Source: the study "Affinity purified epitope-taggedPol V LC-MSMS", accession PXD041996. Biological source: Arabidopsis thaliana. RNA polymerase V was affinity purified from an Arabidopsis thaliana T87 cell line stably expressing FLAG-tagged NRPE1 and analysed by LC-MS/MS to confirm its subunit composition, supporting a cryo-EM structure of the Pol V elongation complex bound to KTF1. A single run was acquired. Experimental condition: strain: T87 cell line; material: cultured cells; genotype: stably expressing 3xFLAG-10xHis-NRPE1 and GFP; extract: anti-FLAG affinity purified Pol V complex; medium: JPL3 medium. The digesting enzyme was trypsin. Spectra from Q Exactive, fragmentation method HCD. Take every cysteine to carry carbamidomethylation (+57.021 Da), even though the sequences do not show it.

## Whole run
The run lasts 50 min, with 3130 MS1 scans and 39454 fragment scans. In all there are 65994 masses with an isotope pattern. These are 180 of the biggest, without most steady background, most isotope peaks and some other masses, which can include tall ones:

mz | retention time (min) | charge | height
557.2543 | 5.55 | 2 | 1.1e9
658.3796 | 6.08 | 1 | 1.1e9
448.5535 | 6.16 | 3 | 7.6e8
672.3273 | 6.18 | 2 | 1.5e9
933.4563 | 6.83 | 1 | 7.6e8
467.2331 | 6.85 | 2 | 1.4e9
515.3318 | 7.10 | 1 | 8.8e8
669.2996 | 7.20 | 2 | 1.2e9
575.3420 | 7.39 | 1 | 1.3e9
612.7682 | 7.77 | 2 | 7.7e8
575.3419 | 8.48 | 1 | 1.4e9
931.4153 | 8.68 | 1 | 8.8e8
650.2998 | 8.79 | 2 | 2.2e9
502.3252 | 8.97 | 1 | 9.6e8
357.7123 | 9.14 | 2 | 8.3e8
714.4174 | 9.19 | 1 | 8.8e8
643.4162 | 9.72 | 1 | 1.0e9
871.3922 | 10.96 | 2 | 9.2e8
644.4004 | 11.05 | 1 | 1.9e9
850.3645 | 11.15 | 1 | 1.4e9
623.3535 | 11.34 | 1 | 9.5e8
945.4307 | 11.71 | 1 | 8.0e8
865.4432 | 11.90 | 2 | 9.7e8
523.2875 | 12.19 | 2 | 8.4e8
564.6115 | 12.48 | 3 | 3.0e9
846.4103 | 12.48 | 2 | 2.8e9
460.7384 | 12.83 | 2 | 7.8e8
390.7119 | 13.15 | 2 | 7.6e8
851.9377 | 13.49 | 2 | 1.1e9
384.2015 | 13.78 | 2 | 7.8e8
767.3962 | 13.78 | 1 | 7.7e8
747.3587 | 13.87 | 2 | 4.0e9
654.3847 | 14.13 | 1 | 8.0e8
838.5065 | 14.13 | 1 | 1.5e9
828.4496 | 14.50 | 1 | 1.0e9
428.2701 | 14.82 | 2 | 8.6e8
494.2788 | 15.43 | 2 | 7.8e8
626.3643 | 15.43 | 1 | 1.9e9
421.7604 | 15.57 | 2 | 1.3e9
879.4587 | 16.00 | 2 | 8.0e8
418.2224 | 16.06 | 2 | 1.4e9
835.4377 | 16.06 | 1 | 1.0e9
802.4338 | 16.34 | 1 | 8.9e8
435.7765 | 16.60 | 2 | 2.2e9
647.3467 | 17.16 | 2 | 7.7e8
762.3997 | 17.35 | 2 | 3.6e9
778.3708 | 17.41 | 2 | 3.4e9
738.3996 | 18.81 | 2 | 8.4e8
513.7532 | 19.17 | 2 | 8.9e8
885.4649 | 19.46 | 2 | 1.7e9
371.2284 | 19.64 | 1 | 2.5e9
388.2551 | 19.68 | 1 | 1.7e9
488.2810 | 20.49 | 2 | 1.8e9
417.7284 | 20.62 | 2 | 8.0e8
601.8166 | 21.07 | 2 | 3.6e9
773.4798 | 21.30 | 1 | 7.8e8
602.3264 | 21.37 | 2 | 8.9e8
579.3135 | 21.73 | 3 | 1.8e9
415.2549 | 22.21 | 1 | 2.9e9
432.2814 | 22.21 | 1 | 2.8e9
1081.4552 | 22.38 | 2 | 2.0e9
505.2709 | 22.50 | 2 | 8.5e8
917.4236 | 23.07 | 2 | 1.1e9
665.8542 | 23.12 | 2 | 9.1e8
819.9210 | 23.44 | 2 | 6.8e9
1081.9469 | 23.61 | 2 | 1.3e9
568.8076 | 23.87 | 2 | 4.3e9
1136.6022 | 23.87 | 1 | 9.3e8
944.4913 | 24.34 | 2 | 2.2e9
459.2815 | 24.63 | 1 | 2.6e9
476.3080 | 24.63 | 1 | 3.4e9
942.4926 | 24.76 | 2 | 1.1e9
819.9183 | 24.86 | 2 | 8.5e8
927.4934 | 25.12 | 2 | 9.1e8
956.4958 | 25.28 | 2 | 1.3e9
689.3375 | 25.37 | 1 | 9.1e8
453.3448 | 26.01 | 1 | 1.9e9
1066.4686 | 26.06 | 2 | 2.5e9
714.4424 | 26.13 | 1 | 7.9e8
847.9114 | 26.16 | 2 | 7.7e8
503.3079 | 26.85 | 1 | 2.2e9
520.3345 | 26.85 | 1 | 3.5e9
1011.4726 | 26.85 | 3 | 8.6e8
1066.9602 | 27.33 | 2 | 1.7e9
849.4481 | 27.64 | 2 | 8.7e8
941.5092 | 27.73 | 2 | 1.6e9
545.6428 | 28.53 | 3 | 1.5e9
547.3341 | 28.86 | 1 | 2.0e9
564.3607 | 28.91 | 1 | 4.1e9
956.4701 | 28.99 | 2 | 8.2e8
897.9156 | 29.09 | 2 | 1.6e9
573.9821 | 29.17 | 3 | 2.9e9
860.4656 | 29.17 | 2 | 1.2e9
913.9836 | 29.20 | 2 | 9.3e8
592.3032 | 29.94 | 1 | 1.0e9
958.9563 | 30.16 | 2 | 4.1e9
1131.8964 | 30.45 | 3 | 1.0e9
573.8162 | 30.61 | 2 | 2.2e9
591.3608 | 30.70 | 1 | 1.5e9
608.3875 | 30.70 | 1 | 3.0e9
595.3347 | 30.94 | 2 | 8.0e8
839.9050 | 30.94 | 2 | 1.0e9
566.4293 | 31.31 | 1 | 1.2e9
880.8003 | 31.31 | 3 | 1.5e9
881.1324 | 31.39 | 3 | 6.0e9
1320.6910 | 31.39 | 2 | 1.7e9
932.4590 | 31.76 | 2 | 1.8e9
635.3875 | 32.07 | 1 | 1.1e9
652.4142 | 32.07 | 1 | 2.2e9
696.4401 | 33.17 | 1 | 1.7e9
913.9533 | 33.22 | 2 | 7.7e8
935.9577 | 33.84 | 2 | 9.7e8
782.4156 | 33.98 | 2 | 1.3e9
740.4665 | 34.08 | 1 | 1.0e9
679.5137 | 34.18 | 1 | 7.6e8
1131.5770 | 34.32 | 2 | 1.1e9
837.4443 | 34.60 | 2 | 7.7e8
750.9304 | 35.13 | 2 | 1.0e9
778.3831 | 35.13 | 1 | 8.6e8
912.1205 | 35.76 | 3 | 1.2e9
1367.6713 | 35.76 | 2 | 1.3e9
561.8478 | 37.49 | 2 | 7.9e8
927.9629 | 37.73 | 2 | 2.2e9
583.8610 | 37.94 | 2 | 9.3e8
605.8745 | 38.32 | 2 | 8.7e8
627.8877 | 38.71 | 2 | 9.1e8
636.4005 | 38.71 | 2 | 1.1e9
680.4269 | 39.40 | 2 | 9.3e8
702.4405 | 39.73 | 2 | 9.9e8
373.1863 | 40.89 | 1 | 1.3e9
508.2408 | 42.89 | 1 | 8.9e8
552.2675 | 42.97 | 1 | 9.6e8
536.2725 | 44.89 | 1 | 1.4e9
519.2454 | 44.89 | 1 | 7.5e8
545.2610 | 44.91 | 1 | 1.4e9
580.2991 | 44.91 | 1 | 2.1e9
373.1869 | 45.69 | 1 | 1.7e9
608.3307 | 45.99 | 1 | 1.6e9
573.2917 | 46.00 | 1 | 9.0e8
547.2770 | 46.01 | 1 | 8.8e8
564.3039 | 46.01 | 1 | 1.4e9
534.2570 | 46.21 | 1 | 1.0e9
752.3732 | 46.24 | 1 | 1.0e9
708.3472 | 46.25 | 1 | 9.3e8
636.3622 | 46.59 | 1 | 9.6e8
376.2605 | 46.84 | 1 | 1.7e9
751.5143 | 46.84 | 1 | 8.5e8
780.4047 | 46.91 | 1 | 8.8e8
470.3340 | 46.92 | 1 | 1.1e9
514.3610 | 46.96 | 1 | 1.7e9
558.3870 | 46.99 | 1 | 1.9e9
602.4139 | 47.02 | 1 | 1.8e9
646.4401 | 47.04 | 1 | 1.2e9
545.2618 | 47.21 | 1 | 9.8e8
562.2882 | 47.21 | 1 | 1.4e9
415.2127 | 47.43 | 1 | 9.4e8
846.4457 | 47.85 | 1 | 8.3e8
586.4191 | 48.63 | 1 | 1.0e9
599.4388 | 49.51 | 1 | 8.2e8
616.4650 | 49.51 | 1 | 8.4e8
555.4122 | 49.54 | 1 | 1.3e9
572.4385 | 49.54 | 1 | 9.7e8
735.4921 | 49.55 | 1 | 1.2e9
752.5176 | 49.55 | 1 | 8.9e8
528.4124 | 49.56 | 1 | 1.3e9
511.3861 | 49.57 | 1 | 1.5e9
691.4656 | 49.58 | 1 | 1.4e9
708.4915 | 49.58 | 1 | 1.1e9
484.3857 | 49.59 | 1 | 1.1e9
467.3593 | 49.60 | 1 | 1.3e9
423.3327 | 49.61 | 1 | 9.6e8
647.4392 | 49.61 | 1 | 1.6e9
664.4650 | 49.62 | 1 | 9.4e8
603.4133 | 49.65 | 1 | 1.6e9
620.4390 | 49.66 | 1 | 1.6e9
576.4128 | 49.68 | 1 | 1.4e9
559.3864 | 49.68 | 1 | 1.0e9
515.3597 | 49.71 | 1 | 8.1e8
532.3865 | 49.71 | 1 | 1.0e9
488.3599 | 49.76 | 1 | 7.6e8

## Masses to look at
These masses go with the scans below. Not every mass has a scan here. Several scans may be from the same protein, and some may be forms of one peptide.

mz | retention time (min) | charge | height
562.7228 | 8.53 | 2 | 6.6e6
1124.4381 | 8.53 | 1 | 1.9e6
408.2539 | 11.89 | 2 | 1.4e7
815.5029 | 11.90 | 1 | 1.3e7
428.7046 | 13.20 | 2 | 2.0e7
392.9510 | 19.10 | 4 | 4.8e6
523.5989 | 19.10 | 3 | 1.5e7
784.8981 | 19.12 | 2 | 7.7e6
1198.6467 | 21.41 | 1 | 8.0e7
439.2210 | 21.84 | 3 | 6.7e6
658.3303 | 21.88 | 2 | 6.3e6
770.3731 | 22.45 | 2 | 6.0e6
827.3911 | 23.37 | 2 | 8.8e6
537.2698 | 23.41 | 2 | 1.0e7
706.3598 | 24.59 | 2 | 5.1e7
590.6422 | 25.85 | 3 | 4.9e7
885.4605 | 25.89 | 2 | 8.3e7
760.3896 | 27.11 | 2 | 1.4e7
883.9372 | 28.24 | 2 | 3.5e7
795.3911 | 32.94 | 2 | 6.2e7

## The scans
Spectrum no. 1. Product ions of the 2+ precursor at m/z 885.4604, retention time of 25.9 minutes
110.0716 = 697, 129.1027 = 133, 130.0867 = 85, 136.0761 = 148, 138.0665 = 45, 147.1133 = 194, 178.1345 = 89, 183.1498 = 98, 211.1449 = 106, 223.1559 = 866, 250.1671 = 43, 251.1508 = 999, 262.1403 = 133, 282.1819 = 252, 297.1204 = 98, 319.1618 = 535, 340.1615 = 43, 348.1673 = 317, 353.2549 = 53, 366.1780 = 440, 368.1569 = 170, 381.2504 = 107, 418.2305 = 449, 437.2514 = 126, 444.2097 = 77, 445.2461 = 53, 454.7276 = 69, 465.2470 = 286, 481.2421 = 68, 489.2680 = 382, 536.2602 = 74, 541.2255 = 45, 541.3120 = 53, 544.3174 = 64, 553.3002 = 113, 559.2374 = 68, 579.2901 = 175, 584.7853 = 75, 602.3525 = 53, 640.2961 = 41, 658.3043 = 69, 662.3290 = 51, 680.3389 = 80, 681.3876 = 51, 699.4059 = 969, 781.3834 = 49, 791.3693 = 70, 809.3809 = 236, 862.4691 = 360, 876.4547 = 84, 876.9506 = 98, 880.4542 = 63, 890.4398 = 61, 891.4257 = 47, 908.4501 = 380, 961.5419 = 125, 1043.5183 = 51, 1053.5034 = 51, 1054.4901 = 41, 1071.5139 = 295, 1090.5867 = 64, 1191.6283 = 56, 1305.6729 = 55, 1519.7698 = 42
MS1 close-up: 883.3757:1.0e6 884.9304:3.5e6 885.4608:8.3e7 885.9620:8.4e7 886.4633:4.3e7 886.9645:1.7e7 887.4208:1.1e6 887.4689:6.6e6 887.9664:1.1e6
Ion assignments: y1 at 147.1133; y2 at 262.1403; y3 at 319.1618; y4 at 418.2305; y5 at 489.2680; y6 at 602.3525; y7 at 699.4059; y8 at 862.4691; y9 at 961.5419; y10 at 1090.5867; y11 at 1191.6283; y12 at 1305.6729; y14 at 1519.7698; b2 at 251.1508; b3 at 366.1780; b4 at 465.2470; b5 at 579.2901; b6 at 680.3389; b7 at 809.3809; b8 at 908.4501; b8²⁺ at 454.7276; b9 at 1071.5139; b9²⁺ at 536.2602; b10²⁺ at 584.7853; y1-H2O at 129.1027; y1-NH3 at 130.0867; b3-H2O at 348.1673; b6-H2O at 662.3290; b7-H2O at 791.3693; b8-H2O at 890.4398; b8-NH3 at 891.4257; b9-H2O at 1053.5034; b9-NH3 at 1054.4901; a2 at 223.1559; a4 at 437.2514; a7 at 781.3834; a8 at 880.4542; a9 at 1043.5183; prec-H2O²⁺ at 876.4547; prec-NH3²⁺ at 876.9506; internal PL-CO at 183.1498; internal PL at 211.1449; internal PLA at 282.1819; internal PLAV at 381.2504; internal VNTE at 444.2097; internal YPLA at 445.2461; internal PLAVGD at 553.3002; Imm-H at 110.0716; Imm-Y at 136.0761
Best hit: HLDVNTEVYPLAVGDK
Match probability: 0.99
Protein: DNA-directed RNA polymerases II and V subunit 8A (NRPB8A, O81097) (or a close relative)

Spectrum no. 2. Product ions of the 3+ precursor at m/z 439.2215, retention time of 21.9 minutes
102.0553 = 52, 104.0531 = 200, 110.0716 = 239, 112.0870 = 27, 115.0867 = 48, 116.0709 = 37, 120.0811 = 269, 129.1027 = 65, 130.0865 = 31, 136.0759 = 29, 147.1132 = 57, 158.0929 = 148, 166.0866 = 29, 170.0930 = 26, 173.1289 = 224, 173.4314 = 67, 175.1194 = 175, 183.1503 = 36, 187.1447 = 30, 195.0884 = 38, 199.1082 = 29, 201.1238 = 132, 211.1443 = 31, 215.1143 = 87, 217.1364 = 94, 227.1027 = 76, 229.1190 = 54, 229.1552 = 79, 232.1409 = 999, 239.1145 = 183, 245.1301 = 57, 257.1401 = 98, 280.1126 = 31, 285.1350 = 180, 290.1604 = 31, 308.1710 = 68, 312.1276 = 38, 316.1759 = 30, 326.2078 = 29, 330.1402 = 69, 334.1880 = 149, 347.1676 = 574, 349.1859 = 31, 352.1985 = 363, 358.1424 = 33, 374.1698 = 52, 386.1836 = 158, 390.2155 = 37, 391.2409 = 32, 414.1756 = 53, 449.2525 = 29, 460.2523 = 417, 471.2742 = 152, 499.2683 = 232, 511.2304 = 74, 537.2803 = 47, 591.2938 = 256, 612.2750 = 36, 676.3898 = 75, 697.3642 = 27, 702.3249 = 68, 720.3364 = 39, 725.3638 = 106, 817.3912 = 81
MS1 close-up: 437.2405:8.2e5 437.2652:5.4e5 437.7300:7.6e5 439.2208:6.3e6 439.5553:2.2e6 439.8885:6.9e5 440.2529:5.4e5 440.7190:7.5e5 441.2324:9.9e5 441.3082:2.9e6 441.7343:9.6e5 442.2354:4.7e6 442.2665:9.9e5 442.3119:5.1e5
Ion assignments: y1 at 175.1194; y2 at 232.1409; y3 at 347.1676; y4 at 460.2523; y5 at 591.2938; y6 at 720.3364; y7 at 817.3912; b3 at 352.1985; b4 at 499.2683; b6 at 725.3638; y1-NH3 at 158.0929; y2-NH3 at 215.1143; y3-NH3 at 330.1402; y6-H2O at 702.3249; b3-H2O at 334.1880; a2 at 187.1447; a4 at 471.2742; a6 at 697.3642; internal PE-CO at 199.1082; internal LD-CO at 201.1238; internal FP-CO at 217.1364; internal PE at 227.1027; internal LD at 229.1190; internal TH at 239.1145; internal FP at 245.1301; internal HF-CO at 257.1401; internal HF at 285.1350; internal PEM at 358.1424; internal FPE at 374.1698; internal THF at 386.1836; internal HFPE at 511.2304; Imm-E at 102.0553; Imm-M at 104.0531; Imm-H at 110.0716; Imm-R-NH3 at 112.0870; Imm-F at 120.0811
Best hit: LTHFPEMLDGR
Match probability: 0.99
Protein: MGS-like domain-containing protein (At2g35040, A0A5S9X4B6)

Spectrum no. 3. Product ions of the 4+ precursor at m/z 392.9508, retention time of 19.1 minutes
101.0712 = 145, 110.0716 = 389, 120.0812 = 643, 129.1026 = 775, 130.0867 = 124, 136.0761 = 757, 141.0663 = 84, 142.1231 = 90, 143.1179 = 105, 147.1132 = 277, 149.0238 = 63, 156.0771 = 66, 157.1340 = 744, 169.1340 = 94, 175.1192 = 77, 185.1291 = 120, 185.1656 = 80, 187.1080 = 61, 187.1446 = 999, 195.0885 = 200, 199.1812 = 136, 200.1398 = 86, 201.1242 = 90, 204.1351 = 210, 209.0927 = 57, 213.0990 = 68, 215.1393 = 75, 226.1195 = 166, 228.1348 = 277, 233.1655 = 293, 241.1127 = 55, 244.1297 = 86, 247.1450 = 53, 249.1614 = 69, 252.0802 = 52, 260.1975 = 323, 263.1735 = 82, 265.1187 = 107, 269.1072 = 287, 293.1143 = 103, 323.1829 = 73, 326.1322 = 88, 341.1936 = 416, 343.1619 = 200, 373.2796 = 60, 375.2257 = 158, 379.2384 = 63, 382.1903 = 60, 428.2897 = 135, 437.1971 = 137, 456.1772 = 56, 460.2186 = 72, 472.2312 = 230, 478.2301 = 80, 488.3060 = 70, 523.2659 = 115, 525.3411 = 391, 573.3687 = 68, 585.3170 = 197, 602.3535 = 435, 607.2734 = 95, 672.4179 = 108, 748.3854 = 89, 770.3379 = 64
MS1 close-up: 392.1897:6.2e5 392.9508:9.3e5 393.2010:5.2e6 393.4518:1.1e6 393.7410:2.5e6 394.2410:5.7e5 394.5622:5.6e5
Ion assignments: y1 at 147.1132; y2 at 204.1351; y3 at 341.1936; y4 at 472.2312; y5 at 585.3170; y6 at 748.3854; b2 at 215.1393; y1-H2O at 129.1026; y1-NH3 at 130.0867; y2-NH3 at 187.1080; y3-H2O at 323.1829; a2 at 187.1446; internal IMH at 382.1903; internal YEY at 456.1772; internal ADKY at 478.2301; Imm-H at 110.0716; Imm-Y at 136.0761
Best hit: TLADKYEYIMHGK
Match probability: 0.99
Protein: DNA-directed RNA polymerases II and V subunit 8A (NRPB8A, O81097) (or a close relative)

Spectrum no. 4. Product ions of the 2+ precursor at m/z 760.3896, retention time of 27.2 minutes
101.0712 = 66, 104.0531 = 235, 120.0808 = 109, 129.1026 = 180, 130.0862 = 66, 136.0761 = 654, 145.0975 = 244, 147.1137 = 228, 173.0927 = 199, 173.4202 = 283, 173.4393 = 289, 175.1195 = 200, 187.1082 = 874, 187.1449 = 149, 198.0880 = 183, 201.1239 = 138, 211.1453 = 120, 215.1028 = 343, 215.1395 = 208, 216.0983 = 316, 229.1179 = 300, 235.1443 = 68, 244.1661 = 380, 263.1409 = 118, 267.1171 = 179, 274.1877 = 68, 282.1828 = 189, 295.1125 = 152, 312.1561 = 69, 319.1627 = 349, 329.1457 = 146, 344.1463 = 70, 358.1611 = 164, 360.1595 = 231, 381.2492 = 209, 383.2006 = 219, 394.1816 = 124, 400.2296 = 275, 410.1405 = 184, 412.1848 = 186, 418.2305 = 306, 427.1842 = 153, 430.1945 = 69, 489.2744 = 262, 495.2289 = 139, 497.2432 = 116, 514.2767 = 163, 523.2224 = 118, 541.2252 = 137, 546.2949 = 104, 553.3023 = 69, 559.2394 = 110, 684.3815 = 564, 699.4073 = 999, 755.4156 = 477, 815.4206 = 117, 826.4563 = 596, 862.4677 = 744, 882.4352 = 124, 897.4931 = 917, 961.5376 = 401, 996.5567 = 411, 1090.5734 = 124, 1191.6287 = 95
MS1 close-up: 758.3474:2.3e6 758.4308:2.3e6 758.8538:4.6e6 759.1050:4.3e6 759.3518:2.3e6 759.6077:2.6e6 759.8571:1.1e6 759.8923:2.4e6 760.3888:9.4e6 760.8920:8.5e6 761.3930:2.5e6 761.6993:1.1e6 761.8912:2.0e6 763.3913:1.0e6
Relative to scan 1, this peptide measures about 250.14 Da lighter. Recurring here: scan 1's y3, y4, y5, y7, y8, y9, y10 and y11. Shifted by that mass: scan 1's b4 to 215.1028 (b2 here), b5 to 329.1457 (b3 here), b6 to 430.1945 (b4 here), b7 to 559.2394 (b5 here).
Ion assignments: y1 at 147.1137; y3 at 319.1627; y4 at 418.2305; y5 at 489.2744; y7 at 699.4073; y8 at 862.4677; y9 at 961.5376; y10 at 1090.5734; y11 at 1191.6287; b2 at 215.1028; b3 at 329.1457; b4 at 430.1945; b5 at 559.2394; y1-H2O at 129.1026; y1-NH3 at 130.0862; b4-H2O at 412.1848; b5-H2O at 541.2252; a2 at 187.1082; internal PLA at 282.1828; internal PLAV at 381.2492; internal PLAVGD at 553.3023; Imm-Y at 136.0761
Best hit: DVNTEVYPLAVGDK
Match probability: 0.99
Protein: DNA-directed RNA polymerases II and V subunit 8A (NRPB8A, O81097) (or a close relative)

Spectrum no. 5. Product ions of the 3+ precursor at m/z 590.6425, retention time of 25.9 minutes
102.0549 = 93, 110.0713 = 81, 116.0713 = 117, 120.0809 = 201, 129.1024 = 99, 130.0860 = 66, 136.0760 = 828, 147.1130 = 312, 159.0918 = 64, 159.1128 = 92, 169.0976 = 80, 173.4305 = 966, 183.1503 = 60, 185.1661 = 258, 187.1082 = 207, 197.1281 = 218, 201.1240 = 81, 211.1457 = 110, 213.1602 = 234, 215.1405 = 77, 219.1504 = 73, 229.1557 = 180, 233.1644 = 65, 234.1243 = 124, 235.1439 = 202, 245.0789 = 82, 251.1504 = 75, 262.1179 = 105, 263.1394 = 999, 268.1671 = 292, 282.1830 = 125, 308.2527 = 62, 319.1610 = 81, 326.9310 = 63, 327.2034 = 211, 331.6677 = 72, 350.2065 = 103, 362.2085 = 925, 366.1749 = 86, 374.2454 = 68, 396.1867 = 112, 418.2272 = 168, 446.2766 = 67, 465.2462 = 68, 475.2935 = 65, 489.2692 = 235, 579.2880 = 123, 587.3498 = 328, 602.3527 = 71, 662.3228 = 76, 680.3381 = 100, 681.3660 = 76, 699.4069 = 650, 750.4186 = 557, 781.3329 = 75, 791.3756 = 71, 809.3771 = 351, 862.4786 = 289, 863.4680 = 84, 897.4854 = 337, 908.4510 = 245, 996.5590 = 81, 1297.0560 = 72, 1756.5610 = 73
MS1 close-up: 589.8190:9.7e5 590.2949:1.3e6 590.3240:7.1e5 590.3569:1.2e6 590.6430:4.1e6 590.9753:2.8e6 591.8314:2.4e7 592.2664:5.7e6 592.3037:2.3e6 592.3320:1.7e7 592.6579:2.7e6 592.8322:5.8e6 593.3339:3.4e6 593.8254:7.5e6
Same neutral mass as scan 1, in a different charge state and at about the same time. The peaks in common include that scan's b8, y1, y3, y4, y5, y6, y7 and y8.
Ion assignments: y1 at 147.1130; y3 at 319.1610; y4 at 418.2272; y5 at 489.2692; y6 at 602.3527; y7 at 699.4069; y7²⁺ at 350.2065; y8 at 862.4786; b2 at 251.1504; b3 at 366.1749; b4 at 465.2462; b5 at 579.2880; b6 at 680.3381; b7 at 809.3771; b8 at 908.4510; y1-H2O at 129.1024; y1-NH3 at 130.0860; b6-H2O at 662.3228; b6-H2O²⁺ at 331.6677; b7-H2O at 791.3756; b7-H2O²⁺ at 396.1867; internal PLA at 282.1830; Imm-E at 102.0549; Imm-H at 110.0713; Imm-Y at 136.0760
Best hit: HLDVNTEVYPLAVGDK
Match probability: 0.99
Protein: DNA-directed RNA polymerases II and V subunit 8A (NRPB8A, O81097) (or a close relative)

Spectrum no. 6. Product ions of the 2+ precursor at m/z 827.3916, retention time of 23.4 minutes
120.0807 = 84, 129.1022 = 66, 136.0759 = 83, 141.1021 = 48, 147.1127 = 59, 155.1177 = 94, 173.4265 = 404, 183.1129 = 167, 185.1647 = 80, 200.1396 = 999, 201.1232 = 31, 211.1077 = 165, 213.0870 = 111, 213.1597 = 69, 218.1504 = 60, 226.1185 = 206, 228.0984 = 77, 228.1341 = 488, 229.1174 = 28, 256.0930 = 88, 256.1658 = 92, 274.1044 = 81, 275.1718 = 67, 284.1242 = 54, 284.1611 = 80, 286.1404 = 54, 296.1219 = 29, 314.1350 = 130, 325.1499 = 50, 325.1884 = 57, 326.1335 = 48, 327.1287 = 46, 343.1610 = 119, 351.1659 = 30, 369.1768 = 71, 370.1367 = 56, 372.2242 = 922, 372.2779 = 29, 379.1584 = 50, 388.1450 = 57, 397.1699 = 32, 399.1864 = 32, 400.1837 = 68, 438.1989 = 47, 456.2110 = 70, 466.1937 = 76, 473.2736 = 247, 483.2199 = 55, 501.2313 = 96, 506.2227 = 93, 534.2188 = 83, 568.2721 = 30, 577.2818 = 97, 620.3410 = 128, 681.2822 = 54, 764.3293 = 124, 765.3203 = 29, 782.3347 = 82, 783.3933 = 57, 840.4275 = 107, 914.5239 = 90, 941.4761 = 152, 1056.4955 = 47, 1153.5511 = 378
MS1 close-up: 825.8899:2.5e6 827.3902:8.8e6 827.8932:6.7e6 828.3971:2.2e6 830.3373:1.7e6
Ion assignments: y1 at 147.1127; y2 at 218.1504; y3 at 275.1718; y4 at 372.2242; y5 at 473.2736; y6 at 620.3410; y8 at 840.4275; y9 at 941.4761; y10 at 1056.4955; y11 at 1153.5511; y11²⁺ at 577.2818; b2 at 228.1341; b3 at 343.1610; b4 at 400.1837; b5 at 501.2313; y1-H2O at 129.1022; y2-NH3 at 201.1232; y11-H2O²⁺ at 568.2721; b2-NH3 at 211.1077; b3-H2O at 325.1499; b3-NH3 at 326.1335; b5-H2O at 483.2199; a2 at 200.1396; internal PD at 213.0870; internal PGA at 226.1185; internal LD at 229.1174; internal DGT-H2O at 256.0930; internal DGT at 274.1044; internal LDG at 286.1404; internal TPD-H2O at 296.1219; internal TPD at 314.1350; internal PDTGY at 534.2188; Imm-F at 120.0807; Imm-Y at 136.0759
Best hit: NLDGTPDTGYFTPGAK
Match probability: 0.99
Protein: DNA-directed RNA polymerases II and V subunit 8A (NRPB8A, O81097) (or a close relative)

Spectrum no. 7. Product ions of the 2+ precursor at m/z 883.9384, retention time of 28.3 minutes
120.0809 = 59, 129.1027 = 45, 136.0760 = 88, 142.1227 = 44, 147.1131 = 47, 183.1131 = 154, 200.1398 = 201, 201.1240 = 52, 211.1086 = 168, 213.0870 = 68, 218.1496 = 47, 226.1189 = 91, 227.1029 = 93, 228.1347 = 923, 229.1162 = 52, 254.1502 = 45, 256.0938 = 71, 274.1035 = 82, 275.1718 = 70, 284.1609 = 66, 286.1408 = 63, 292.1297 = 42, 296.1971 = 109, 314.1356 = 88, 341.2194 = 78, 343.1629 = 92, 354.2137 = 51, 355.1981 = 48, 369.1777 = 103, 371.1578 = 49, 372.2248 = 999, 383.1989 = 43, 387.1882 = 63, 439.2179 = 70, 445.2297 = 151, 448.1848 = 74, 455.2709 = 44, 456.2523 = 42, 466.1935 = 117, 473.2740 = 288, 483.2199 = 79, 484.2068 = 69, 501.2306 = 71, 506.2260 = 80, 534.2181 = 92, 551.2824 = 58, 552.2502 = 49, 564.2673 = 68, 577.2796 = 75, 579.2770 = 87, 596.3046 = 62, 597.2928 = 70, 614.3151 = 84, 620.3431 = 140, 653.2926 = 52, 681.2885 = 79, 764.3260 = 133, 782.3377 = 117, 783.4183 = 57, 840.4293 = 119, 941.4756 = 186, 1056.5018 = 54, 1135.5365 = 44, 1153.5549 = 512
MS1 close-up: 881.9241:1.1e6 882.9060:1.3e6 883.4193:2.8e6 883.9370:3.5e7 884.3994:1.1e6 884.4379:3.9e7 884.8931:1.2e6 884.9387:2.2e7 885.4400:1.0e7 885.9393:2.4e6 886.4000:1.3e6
Compared with scan 6, this peptide measures about 113.09 Da heavier. The peaks in common include that scan's y4, y5, y6, y8, y9, y10, y11 and y11²⁺. Moved by the same mass: that scan's b2 to 341.2194 (b3 here), b5 to 614.3151 (b6 here).
Ion assignments: y1 at 147.1131; y2 at 218.1496; y3 at 275.1718; y4 at 372.2248; y5 at 473.2740; y6 at 620.3431; y8 at 840.4293; y9 at 941.4756; y10 at 1056.5018; y11 at 1153.5549; y11²⁺ at 577.2796; b2 at 228.1347; b3 at 341.2194; b6 at 614.3151; y1-H2O at 129.1027; y2-NH3 at 201.1240; y4-H2O at 354.2137; y4-NH3 at 355.1981; y11-H2O at 1135.5365; b2-NH3 at 211.1086; b4-NH3 at 439.2179; b6-H2O at 596.3046; b6-NH3 at 597.2928; a2 at 200.1398; internal PD at 213.0870; internal PGA at 226.1189; internal DGT-H2O at 256.0938; internal DGT at 274.1035; internal LDG at 286.1408; internal TPD at 314.1356; internal NLD at 343.1629; internal DGTP at 371.1578; internal LDGT at 387.1882; internal PDTGY at 534.2181; internal PDTGYF at 681.2885; Imm-F at 120.0809; Imm-Y at 136.0760
Best hit: LNLDGTPDTGYFTPGAK
Match probability: 0.99
Protein: DNA-directed RNA polymerases II and V subunit 8A (NRPB8A, O81097) (or a close relative)

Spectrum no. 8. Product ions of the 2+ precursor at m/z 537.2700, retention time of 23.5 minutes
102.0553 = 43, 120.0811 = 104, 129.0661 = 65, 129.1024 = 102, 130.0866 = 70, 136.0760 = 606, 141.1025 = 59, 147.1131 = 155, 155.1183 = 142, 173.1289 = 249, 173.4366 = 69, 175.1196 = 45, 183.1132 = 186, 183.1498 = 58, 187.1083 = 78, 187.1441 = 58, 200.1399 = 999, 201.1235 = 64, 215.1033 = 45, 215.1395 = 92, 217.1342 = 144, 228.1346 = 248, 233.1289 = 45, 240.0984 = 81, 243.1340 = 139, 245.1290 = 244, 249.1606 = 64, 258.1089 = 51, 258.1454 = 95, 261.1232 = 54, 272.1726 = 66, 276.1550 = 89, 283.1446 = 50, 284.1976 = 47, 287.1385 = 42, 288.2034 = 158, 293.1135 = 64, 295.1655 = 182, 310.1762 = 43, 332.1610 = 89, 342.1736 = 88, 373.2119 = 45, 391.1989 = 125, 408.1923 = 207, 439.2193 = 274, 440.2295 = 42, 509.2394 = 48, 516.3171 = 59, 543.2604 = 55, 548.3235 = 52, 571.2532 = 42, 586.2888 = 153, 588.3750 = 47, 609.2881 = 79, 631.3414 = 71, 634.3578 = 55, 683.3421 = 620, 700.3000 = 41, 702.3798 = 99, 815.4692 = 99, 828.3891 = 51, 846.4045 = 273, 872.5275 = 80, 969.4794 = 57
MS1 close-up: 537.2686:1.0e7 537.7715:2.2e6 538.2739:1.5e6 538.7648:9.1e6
Ion assignments: y1 at 147.1131; y2 at 276.1550; y3 at 439.2193; y4 at 586.2888; y5 at 683.3421; y5²⁺ at 342.1736; y6 at 846.4045; b2 at 228.1346; b3 at 391.1989; y1-H2O at 129.1024; y1-NH3 at 130.0866; y2-H2O at 258.1454; y6-H2O at 828.3891; a2 at 200.1399; internal PF-CO at 217.1342; internal YP-CO at 233.1289; internal PF at 245.1290; internal YP at 261.1232; internal YE at 293.1135; internal YPF at 408.1923; internal YPFY at 571.2532; Imm-E at 102.0553; Imm-F at 120.0811; Imm-Y at 136.0760
Best hit: NLYPFYEK
Match probability: 0.99
Protein: MGS-like domain-containing protein (At2g35040, A0A5S9X4B6)

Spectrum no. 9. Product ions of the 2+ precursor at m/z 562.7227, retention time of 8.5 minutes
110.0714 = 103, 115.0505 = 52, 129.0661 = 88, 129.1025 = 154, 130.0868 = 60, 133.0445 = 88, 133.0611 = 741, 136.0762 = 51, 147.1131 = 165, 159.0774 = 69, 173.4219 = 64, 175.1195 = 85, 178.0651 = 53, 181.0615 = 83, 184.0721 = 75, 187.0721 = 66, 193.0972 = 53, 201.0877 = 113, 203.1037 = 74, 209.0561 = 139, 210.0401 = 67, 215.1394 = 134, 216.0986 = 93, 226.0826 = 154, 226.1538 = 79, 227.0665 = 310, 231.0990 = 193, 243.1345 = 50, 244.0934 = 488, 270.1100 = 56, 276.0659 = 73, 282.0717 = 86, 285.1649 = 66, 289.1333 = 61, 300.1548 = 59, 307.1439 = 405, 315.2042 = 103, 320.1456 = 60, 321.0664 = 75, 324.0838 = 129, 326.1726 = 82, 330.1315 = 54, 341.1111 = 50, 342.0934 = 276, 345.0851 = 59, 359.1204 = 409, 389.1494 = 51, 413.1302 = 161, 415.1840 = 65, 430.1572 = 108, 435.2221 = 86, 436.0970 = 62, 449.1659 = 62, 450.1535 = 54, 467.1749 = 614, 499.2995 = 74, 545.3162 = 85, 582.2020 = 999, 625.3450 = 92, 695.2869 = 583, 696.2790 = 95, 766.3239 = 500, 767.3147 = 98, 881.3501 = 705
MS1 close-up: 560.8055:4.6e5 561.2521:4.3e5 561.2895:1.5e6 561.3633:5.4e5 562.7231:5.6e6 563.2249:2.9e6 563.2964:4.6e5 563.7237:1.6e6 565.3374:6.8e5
Ion assignments: y1 at 147.1131; y2 at 307.1439; y3 at 467.1749; y4 at 582.2020; y5 at 695.2869; y6 at 766.3239; y7 at 881.3501; b2 at 244.0934; b3 at 359.1204; b4 at 430.1572; y1-H2O at 129.1025; y1-NH3 at 130.0868; y2-H2O at 289.1333; y3-H2O at 449.1659; b2-H2O at 226.0826; b2-NH3 at 227.0665; b3-H2O at 341.1111; b3-NH3 at 342.0934; b4-NH3 at 413.1302; a2 at 216.0986; internal DA-CO at 159.0774; internal DA at 187.0721; internal DC at 276.0659; internal DAI at 300.1548; internal CC at 321.0664; internal IDC at 389.1494; internal DAID at 415.1840; internal DCC at 436.0970; Imm-C(cam) at 133.0445
Best hit: DQDAIDCCK
Match probability: 0.98
Protein: MGS-like domain-containing protein (At2g35040, A0A5S9X4B6)

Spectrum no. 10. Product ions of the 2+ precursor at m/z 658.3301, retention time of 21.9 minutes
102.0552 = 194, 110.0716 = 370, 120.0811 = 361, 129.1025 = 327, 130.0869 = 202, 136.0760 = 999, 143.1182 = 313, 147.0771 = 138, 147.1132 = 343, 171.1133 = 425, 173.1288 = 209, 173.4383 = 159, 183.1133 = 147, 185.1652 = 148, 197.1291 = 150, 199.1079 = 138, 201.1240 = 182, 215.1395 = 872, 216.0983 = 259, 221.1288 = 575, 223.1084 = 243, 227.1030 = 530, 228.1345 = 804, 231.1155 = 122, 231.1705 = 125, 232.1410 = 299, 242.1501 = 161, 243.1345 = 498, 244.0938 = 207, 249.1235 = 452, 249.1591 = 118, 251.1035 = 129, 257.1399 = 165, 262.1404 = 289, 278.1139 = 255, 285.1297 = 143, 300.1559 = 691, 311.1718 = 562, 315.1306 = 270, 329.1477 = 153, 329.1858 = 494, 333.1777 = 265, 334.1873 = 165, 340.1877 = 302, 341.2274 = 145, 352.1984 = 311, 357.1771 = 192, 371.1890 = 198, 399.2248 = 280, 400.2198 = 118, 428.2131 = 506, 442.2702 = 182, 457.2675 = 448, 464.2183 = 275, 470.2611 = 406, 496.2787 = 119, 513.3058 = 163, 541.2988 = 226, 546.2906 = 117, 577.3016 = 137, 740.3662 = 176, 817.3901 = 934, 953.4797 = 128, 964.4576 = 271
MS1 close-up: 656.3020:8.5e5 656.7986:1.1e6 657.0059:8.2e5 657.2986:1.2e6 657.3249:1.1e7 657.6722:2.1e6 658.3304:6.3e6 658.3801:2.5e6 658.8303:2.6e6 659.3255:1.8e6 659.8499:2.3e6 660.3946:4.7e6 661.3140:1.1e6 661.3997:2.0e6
Same neutral mass as scan 2, in a different charge state and at about the same time. Recurring here: that scan's b3, y2 and y7.
Ion assignments: y2 at 232.1410; y7 at 817.3901; y8 at 964.4576; b2 at 215.1395; b3 at 352.1984; b2-H2O at 197.1291; b3-H2O at 334.1873; Imm-E at 102.0552; Imm-H at 110.0716; Imm-F at 120.0811
Best hit: LTHFPEMLDGR
Match probability: 0.90
Protein: MGS-like domain-containing protein (At2g35040, A0A5S9X4B6)
Further peaks fit a co-eluting peptide: LEYNYNSHNVYIMADK/3 at m/z 658.64, with y1 at 147.1132; b2 at 243.1345; y2 at 262.1404; y3 at 333.1777; y4 at 464.2183; y5 at 577.3016; y6 at 740.3662; y8 at 953.4797

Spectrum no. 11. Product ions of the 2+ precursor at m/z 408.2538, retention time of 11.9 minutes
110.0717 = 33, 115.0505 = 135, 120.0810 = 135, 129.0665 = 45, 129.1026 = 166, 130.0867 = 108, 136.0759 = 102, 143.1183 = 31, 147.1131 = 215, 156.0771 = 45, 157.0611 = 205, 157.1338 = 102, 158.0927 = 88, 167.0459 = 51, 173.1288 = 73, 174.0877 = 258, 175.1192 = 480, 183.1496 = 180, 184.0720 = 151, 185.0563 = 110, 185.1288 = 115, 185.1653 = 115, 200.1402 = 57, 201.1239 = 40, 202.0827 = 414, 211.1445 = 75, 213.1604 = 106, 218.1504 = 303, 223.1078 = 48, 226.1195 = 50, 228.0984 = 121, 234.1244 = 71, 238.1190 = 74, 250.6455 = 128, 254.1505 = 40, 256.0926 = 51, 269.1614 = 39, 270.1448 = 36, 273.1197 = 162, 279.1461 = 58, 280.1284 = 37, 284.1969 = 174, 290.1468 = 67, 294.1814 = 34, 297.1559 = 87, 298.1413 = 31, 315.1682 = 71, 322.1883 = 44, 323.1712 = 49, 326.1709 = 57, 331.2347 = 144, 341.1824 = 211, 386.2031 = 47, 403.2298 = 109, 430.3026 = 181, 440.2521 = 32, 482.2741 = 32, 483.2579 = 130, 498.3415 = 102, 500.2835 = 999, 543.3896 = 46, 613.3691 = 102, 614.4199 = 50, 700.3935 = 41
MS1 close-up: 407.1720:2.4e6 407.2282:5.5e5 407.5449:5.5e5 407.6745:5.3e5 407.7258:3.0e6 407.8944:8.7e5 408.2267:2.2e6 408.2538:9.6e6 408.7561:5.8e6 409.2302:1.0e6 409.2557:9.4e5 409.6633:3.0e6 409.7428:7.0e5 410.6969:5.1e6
Ion assignments: y1 at 147.1131; y2 at 218.1504; y3 at 331.2347; y4 at 430.3026; y5 at 543.3896; y6 at 614.4199; b2 at 202.0827; b3 at 273.1197; b4 at 386.2031; y1-H2O at 129.1026; y1-NH3 at 130.0867; y2-H2O at 200.1402; y2-NH3 at 201.1239; b2-H2O at 184.0720; b2-NH3 at 185.0563; b3-NH3 at 256.0926; a2 at 174.0877; internal AIV at 284.1969
Best hit: SNAIVIAK
Match probability: 0.99
Protein: MGS-like domain-containing protein (At2g35040, A0A5S9X4B6)

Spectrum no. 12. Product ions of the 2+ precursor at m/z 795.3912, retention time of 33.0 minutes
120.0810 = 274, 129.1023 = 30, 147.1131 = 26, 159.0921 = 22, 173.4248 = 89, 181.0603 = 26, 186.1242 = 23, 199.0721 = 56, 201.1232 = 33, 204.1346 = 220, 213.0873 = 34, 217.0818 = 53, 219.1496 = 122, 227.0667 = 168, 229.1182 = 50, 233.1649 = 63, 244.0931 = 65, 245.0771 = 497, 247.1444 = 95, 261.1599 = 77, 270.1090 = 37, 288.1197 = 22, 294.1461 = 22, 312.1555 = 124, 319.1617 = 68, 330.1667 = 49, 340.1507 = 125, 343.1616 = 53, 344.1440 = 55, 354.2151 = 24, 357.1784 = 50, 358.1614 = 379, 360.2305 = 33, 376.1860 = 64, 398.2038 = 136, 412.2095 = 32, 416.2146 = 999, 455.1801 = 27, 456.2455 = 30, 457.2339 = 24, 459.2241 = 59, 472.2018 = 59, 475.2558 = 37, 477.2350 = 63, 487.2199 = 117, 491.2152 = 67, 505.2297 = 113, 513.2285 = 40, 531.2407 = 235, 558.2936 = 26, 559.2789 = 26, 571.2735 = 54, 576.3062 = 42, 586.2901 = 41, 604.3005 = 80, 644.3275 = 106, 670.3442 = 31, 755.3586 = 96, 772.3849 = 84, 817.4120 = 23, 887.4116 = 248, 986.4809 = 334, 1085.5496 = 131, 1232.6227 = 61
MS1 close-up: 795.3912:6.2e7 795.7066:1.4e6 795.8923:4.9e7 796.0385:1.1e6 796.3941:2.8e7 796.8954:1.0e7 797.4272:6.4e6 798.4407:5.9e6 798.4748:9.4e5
Ion assignments: y1 at 147.1131; y2 at 204.1346; y3 at 319.1617; y4 at 416.2146; y5 at 531.2407; y6 at 644.3275; y7 at 772.3849; y8 at 887.4116; y9 at 986.4809; y10 at 1085.5496; y11 at 1232.6227; b2 at 245.0771; b3 at 358.1614; b4 at 505.2297; b5 at 604.3005; y1-H2O at 129.1023; y2-H2O at 186.1242; y4-H2O at 398.2038; y5-H2O at 513.2285; y7-NH3 at 755.3586; b2-H2O at 227.0667; b3-H2O at 340.1507; b4-H2O at 487.2199; b5-H2O at 586.2901; a2 at 217.0818; a3 at 330.1667; a4 at 477.2350; a5 at 576.3062; internal DI-CO at 201.1232; internal DP at 213.0873; internal FV-CO at 219.1496; internal DI at 229.1182; internal IF-CO at 233.1649; internal DQ at 244.0931; internal FV at 247.1444; internal IF at 261.1599; internal PDG at 270.1090; internal VDQ at 343.1616; internal DQL at 357.1784; internal IFV at 360.2305; internal DIF at 376.1860; internal VDQL at 456.2455; internal DQLD at 472.2018; internal DIFV at 475.2558; Imm-F at 120.0810
Best hit: EDIFVVDQLDPDGK
Match probability: 0.99
Protein: DNA-directed RNA polymerases II and V subunit 8A (NRPB8A, O81097)

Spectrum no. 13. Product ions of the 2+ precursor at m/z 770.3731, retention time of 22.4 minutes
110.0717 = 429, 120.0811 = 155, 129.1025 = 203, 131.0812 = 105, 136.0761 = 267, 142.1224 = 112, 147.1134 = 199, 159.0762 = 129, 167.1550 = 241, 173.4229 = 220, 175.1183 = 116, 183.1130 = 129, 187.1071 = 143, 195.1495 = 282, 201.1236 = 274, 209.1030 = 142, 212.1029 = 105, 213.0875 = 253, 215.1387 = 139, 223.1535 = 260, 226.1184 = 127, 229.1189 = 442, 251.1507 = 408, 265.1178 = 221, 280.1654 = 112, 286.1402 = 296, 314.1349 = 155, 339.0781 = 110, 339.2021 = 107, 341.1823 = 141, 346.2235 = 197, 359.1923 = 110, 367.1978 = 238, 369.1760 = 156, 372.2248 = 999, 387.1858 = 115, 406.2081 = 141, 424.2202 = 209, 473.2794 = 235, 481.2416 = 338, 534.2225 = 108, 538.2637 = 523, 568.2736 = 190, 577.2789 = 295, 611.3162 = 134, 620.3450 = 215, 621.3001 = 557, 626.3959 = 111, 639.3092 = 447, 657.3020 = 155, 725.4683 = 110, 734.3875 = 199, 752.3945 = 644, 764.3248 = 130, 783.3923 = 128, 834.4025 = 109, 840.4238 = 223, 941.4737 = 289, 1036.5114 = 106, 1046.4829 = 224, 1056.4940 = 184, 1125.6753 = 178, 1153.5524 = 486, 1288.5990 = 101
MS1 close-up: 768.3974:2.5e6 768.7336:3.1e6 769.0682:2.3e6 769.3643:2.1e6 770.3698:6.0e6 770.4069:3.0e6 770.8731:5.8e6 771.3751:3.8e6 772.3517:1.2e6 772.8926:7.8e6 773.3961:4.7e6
Relative to scan 6, this peptide measures about 114.04 Da lighter. Recurring here: scan 6's y4, y5, y6, y8, y9, y10, y11 and y11²⁺. Shifted by that mass: scan 6's b3 to 229.1189 (b2 here), b4 to 286.1402 (b3 here), b5 to 387.1858 (b4 here).
Ion assignments: y1 at 147.1134; y4 at 372.2248; y5 at 473.2794; y6 at 620.3450; y7 at 783.3923; y8 at 840.4238; y9 at 941.4737; y10 at 1056.4940; y11 at 1153.5524; y11²⁺ at 577.2789; b2 at 229.1189; b3 at 286.1402; b4 at 387.1858; y1-H2O at 129.1025; y11-H2O²⁺ at 568.2736; b4-H2O at 369.1760; a2 at 201.1236; a4 at 359.1923; internal PGA at 226.1184; internal TPD at 314.1349; internal PDTGY at 534.2225; Imm-F at 120.0811; Imm-Y at 136.0761
Best hit: LDGTPDTGYFTPGAK
Match probability: 0.99
Protein: DNA-directed RNA polymerases II and V subunit 8A (NRPB8A, O81097) (or a close relative)

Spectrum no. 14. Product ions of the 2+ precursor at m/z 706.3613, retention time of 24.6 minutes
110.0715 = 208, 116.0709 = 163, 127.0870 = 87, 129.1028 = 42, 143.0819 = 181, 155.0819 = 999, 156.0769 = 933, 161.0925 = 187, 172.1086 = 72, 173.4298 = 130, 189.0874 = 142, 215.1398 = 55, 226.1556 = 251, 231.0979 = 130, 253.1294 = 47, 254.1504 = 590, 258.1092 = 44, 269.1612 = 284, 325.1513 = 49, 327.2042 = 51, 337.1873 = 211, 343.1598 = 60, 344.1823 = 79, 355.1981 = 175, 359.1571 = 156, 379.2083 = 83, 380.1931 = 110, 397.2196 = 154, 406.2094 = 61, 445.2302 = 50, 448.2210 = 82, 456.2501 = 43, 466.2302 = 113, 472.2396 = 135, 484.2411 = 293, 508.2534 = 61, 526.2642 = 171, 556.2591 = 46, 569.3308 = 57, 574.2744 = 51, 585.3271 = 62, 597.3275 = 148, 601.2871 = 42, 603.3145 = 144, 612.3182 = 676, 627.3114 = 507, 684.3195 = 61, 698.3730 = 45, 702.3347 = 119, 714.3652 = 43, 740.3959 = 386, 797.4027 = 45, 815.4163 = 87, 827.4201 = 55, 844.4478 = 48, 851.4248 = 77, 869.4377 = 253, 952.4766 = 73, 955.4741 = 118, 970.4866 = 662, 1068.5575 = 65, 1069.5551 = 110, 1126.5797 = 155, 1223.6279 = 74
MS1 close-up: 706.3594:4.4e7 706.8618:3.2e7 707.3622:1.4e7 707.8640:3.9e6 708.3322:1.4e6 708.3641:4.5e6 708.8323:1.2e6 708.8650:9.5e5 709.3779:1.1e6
Ion assignments: no assignments
Best hit: no reliable match

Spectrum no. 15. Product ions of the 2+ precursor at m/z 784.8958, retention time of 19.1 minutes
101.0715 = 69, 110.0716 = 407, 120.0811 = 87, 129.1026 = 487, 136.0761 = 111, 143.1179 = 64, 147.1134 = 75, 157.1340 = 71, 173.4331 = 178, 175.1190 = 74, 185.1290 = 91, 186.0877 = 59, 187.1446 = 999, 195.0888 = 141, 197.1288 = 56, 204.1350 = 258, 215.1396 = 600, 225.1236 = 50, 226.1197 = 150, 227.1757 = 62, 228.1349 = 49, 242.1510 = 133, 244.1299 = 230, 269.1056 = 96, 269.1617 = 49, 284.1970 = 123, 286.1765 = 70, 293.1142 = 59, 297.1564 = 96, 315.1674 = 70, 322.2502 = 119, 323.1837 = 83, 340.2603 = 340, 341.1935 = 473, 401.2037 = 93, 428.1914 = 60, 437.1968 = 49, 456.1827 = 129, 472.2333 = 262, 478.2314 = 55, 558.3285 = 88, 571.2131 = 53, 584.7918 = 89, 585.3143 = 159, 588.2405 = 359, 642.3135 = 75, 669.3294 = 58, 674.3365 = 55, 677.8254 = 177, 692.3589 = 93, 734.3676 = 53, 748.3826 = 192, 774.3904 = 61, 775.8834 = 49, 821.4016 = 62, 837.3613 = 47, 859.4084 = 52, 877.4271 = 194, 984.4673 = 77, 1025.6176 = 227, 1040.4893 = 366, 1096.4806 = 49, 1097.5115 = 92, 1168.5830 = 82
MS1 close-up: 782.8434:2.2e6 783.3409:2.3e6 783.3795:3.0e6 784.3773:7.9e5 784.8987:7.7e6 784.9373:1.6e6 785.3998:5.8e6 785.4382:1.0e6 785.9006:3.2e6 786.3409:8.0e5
The same neutral mass as scan 3, at another charge and at about the same time. Recurring here: that scan's b2, y1, y2, y3, y4, y5 and y6.
Ion assignments: y1 at 147.1134; y2 at 204.1350; y3 at 341.1935; y4 at 472.2333; y5 at 585.3143; y6 at 748.3826; y7 at 877.4271; y8 at 1040.4893; y9 at 1168.5830; y9²⁺ at 584.7918; y10²⁺ at 642.3135; y11²⁺ at 677.8254; y12²⁺ at 734.3676; b2 at 215.1396; b3 at 286.1765; b4 at 401.2037; b6 at 692.3589; b7 at 821.4016; b8 at 984.4673; y1-H2O at 129.1026; y3-H2O at 323.1837; y7-H2O at 859.4084; b2-H2O at 197.1288; a2 at 187.1446; prec-H2O²⁺ at 775.8834; internal LA-CO at 157.1340; internal LA at 185.1290; internal HG at 195.0888; internal DK at 244.1299; internal MH at 269.1056; internal YE at 293.1142; internal ADK at 315.1674; internal ADKY at 478.2314; Imm-H at 110.0716; Imm-Y at 136.0761
Best hit: TLADKYEYIMHGK
Match probability: 0.99
Protein: DNA-directed RNA polymerases II and V subunit 8A (NRPB8A, O81097) (or a close relative)

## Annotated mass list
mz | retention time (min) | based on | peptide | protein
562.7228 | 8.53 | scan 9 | DQDAIDCCK | MGS-like domain-containing protein (A0A5S9X4B6)
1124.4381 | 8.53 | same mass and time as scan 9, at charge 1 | DQDAIDCCK | MGS-like domain-containing protein (A0A5S9X4B6)
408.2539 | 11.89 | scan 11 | SNAIVIAK | MGS-like domain-containing protein (A0A5S9X4B6)
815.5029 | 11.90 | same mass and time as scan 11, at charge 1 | SNAIVIAK | MGS-like domain-containing protein (A0A5S9X4B6)
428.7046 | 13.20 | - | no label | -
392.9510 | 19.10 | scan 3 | TLADKYEYIMHGK | NRPB8A (or a close relative)
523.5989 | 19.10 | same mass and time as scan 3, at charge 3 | TLADKYEYIMHGK | NRPB8A (or a close relative)
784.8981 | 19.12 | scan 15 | TLADKYEYIMHGK | NRPB8A (or a close relative)
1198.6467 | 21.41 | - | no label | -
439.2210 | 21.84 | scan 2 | LTHFPEMLDGR | MGS-like domain-containing protein (A0A5S9X4B6)
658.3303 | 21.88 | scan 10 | LTHFPEMLDGR | MGS-like domain-containing protein (A0A5S9X4B6)
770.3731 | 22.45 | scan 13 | LDGTPDTGYFTPGAK | NRPB8A (or a close relative)
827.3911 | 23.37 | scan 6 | NLDGTPDTGYFTPGAK | NRPB8A (or a close relative)
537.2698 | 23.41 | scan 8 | NLYPFYEK | MGS-like domain-containing protein (A0A5S9X4B6)
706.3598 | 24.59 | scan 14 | no label | -
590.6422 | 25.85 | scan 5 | HLDVNTEVYPLAVGDK | NRPB8A (or a close relative)
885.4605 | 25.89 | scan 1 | HLDVNTEVYPLAVGDK | NRPB8A (or a close relative)
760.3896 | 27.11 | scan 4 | DVNTEVYPLAVGDK | NRPB8A (or a close relative)
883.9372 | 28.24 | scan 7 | LNLDGTPDTGYFTPGAK | NRPB8A (or a close relative)
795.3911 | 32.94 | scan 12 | EDIFVVDQLDPDGK | NRPB8A

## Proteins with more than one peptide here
- Scans 1, 3, 4, 5, 6, 7, 12, 13 and 15: 7 peptides of DNA-directed RNA polymerases II and V subunit 8A (NRPB8A, O81097). These scans cover residues 9-22, 42-57, 66-82 and 84-96 of its 146 residues. 6 of the peptides could also come from a close relative.
- Scans 2, 8, 9, 10 and 11: 4 peptides of MGS-like domain-containing protein (At2g35040, A0A5S9X4B6). These scans cover residues 121-131, 170-177, 497-504 and 572-580 of its 596 residues.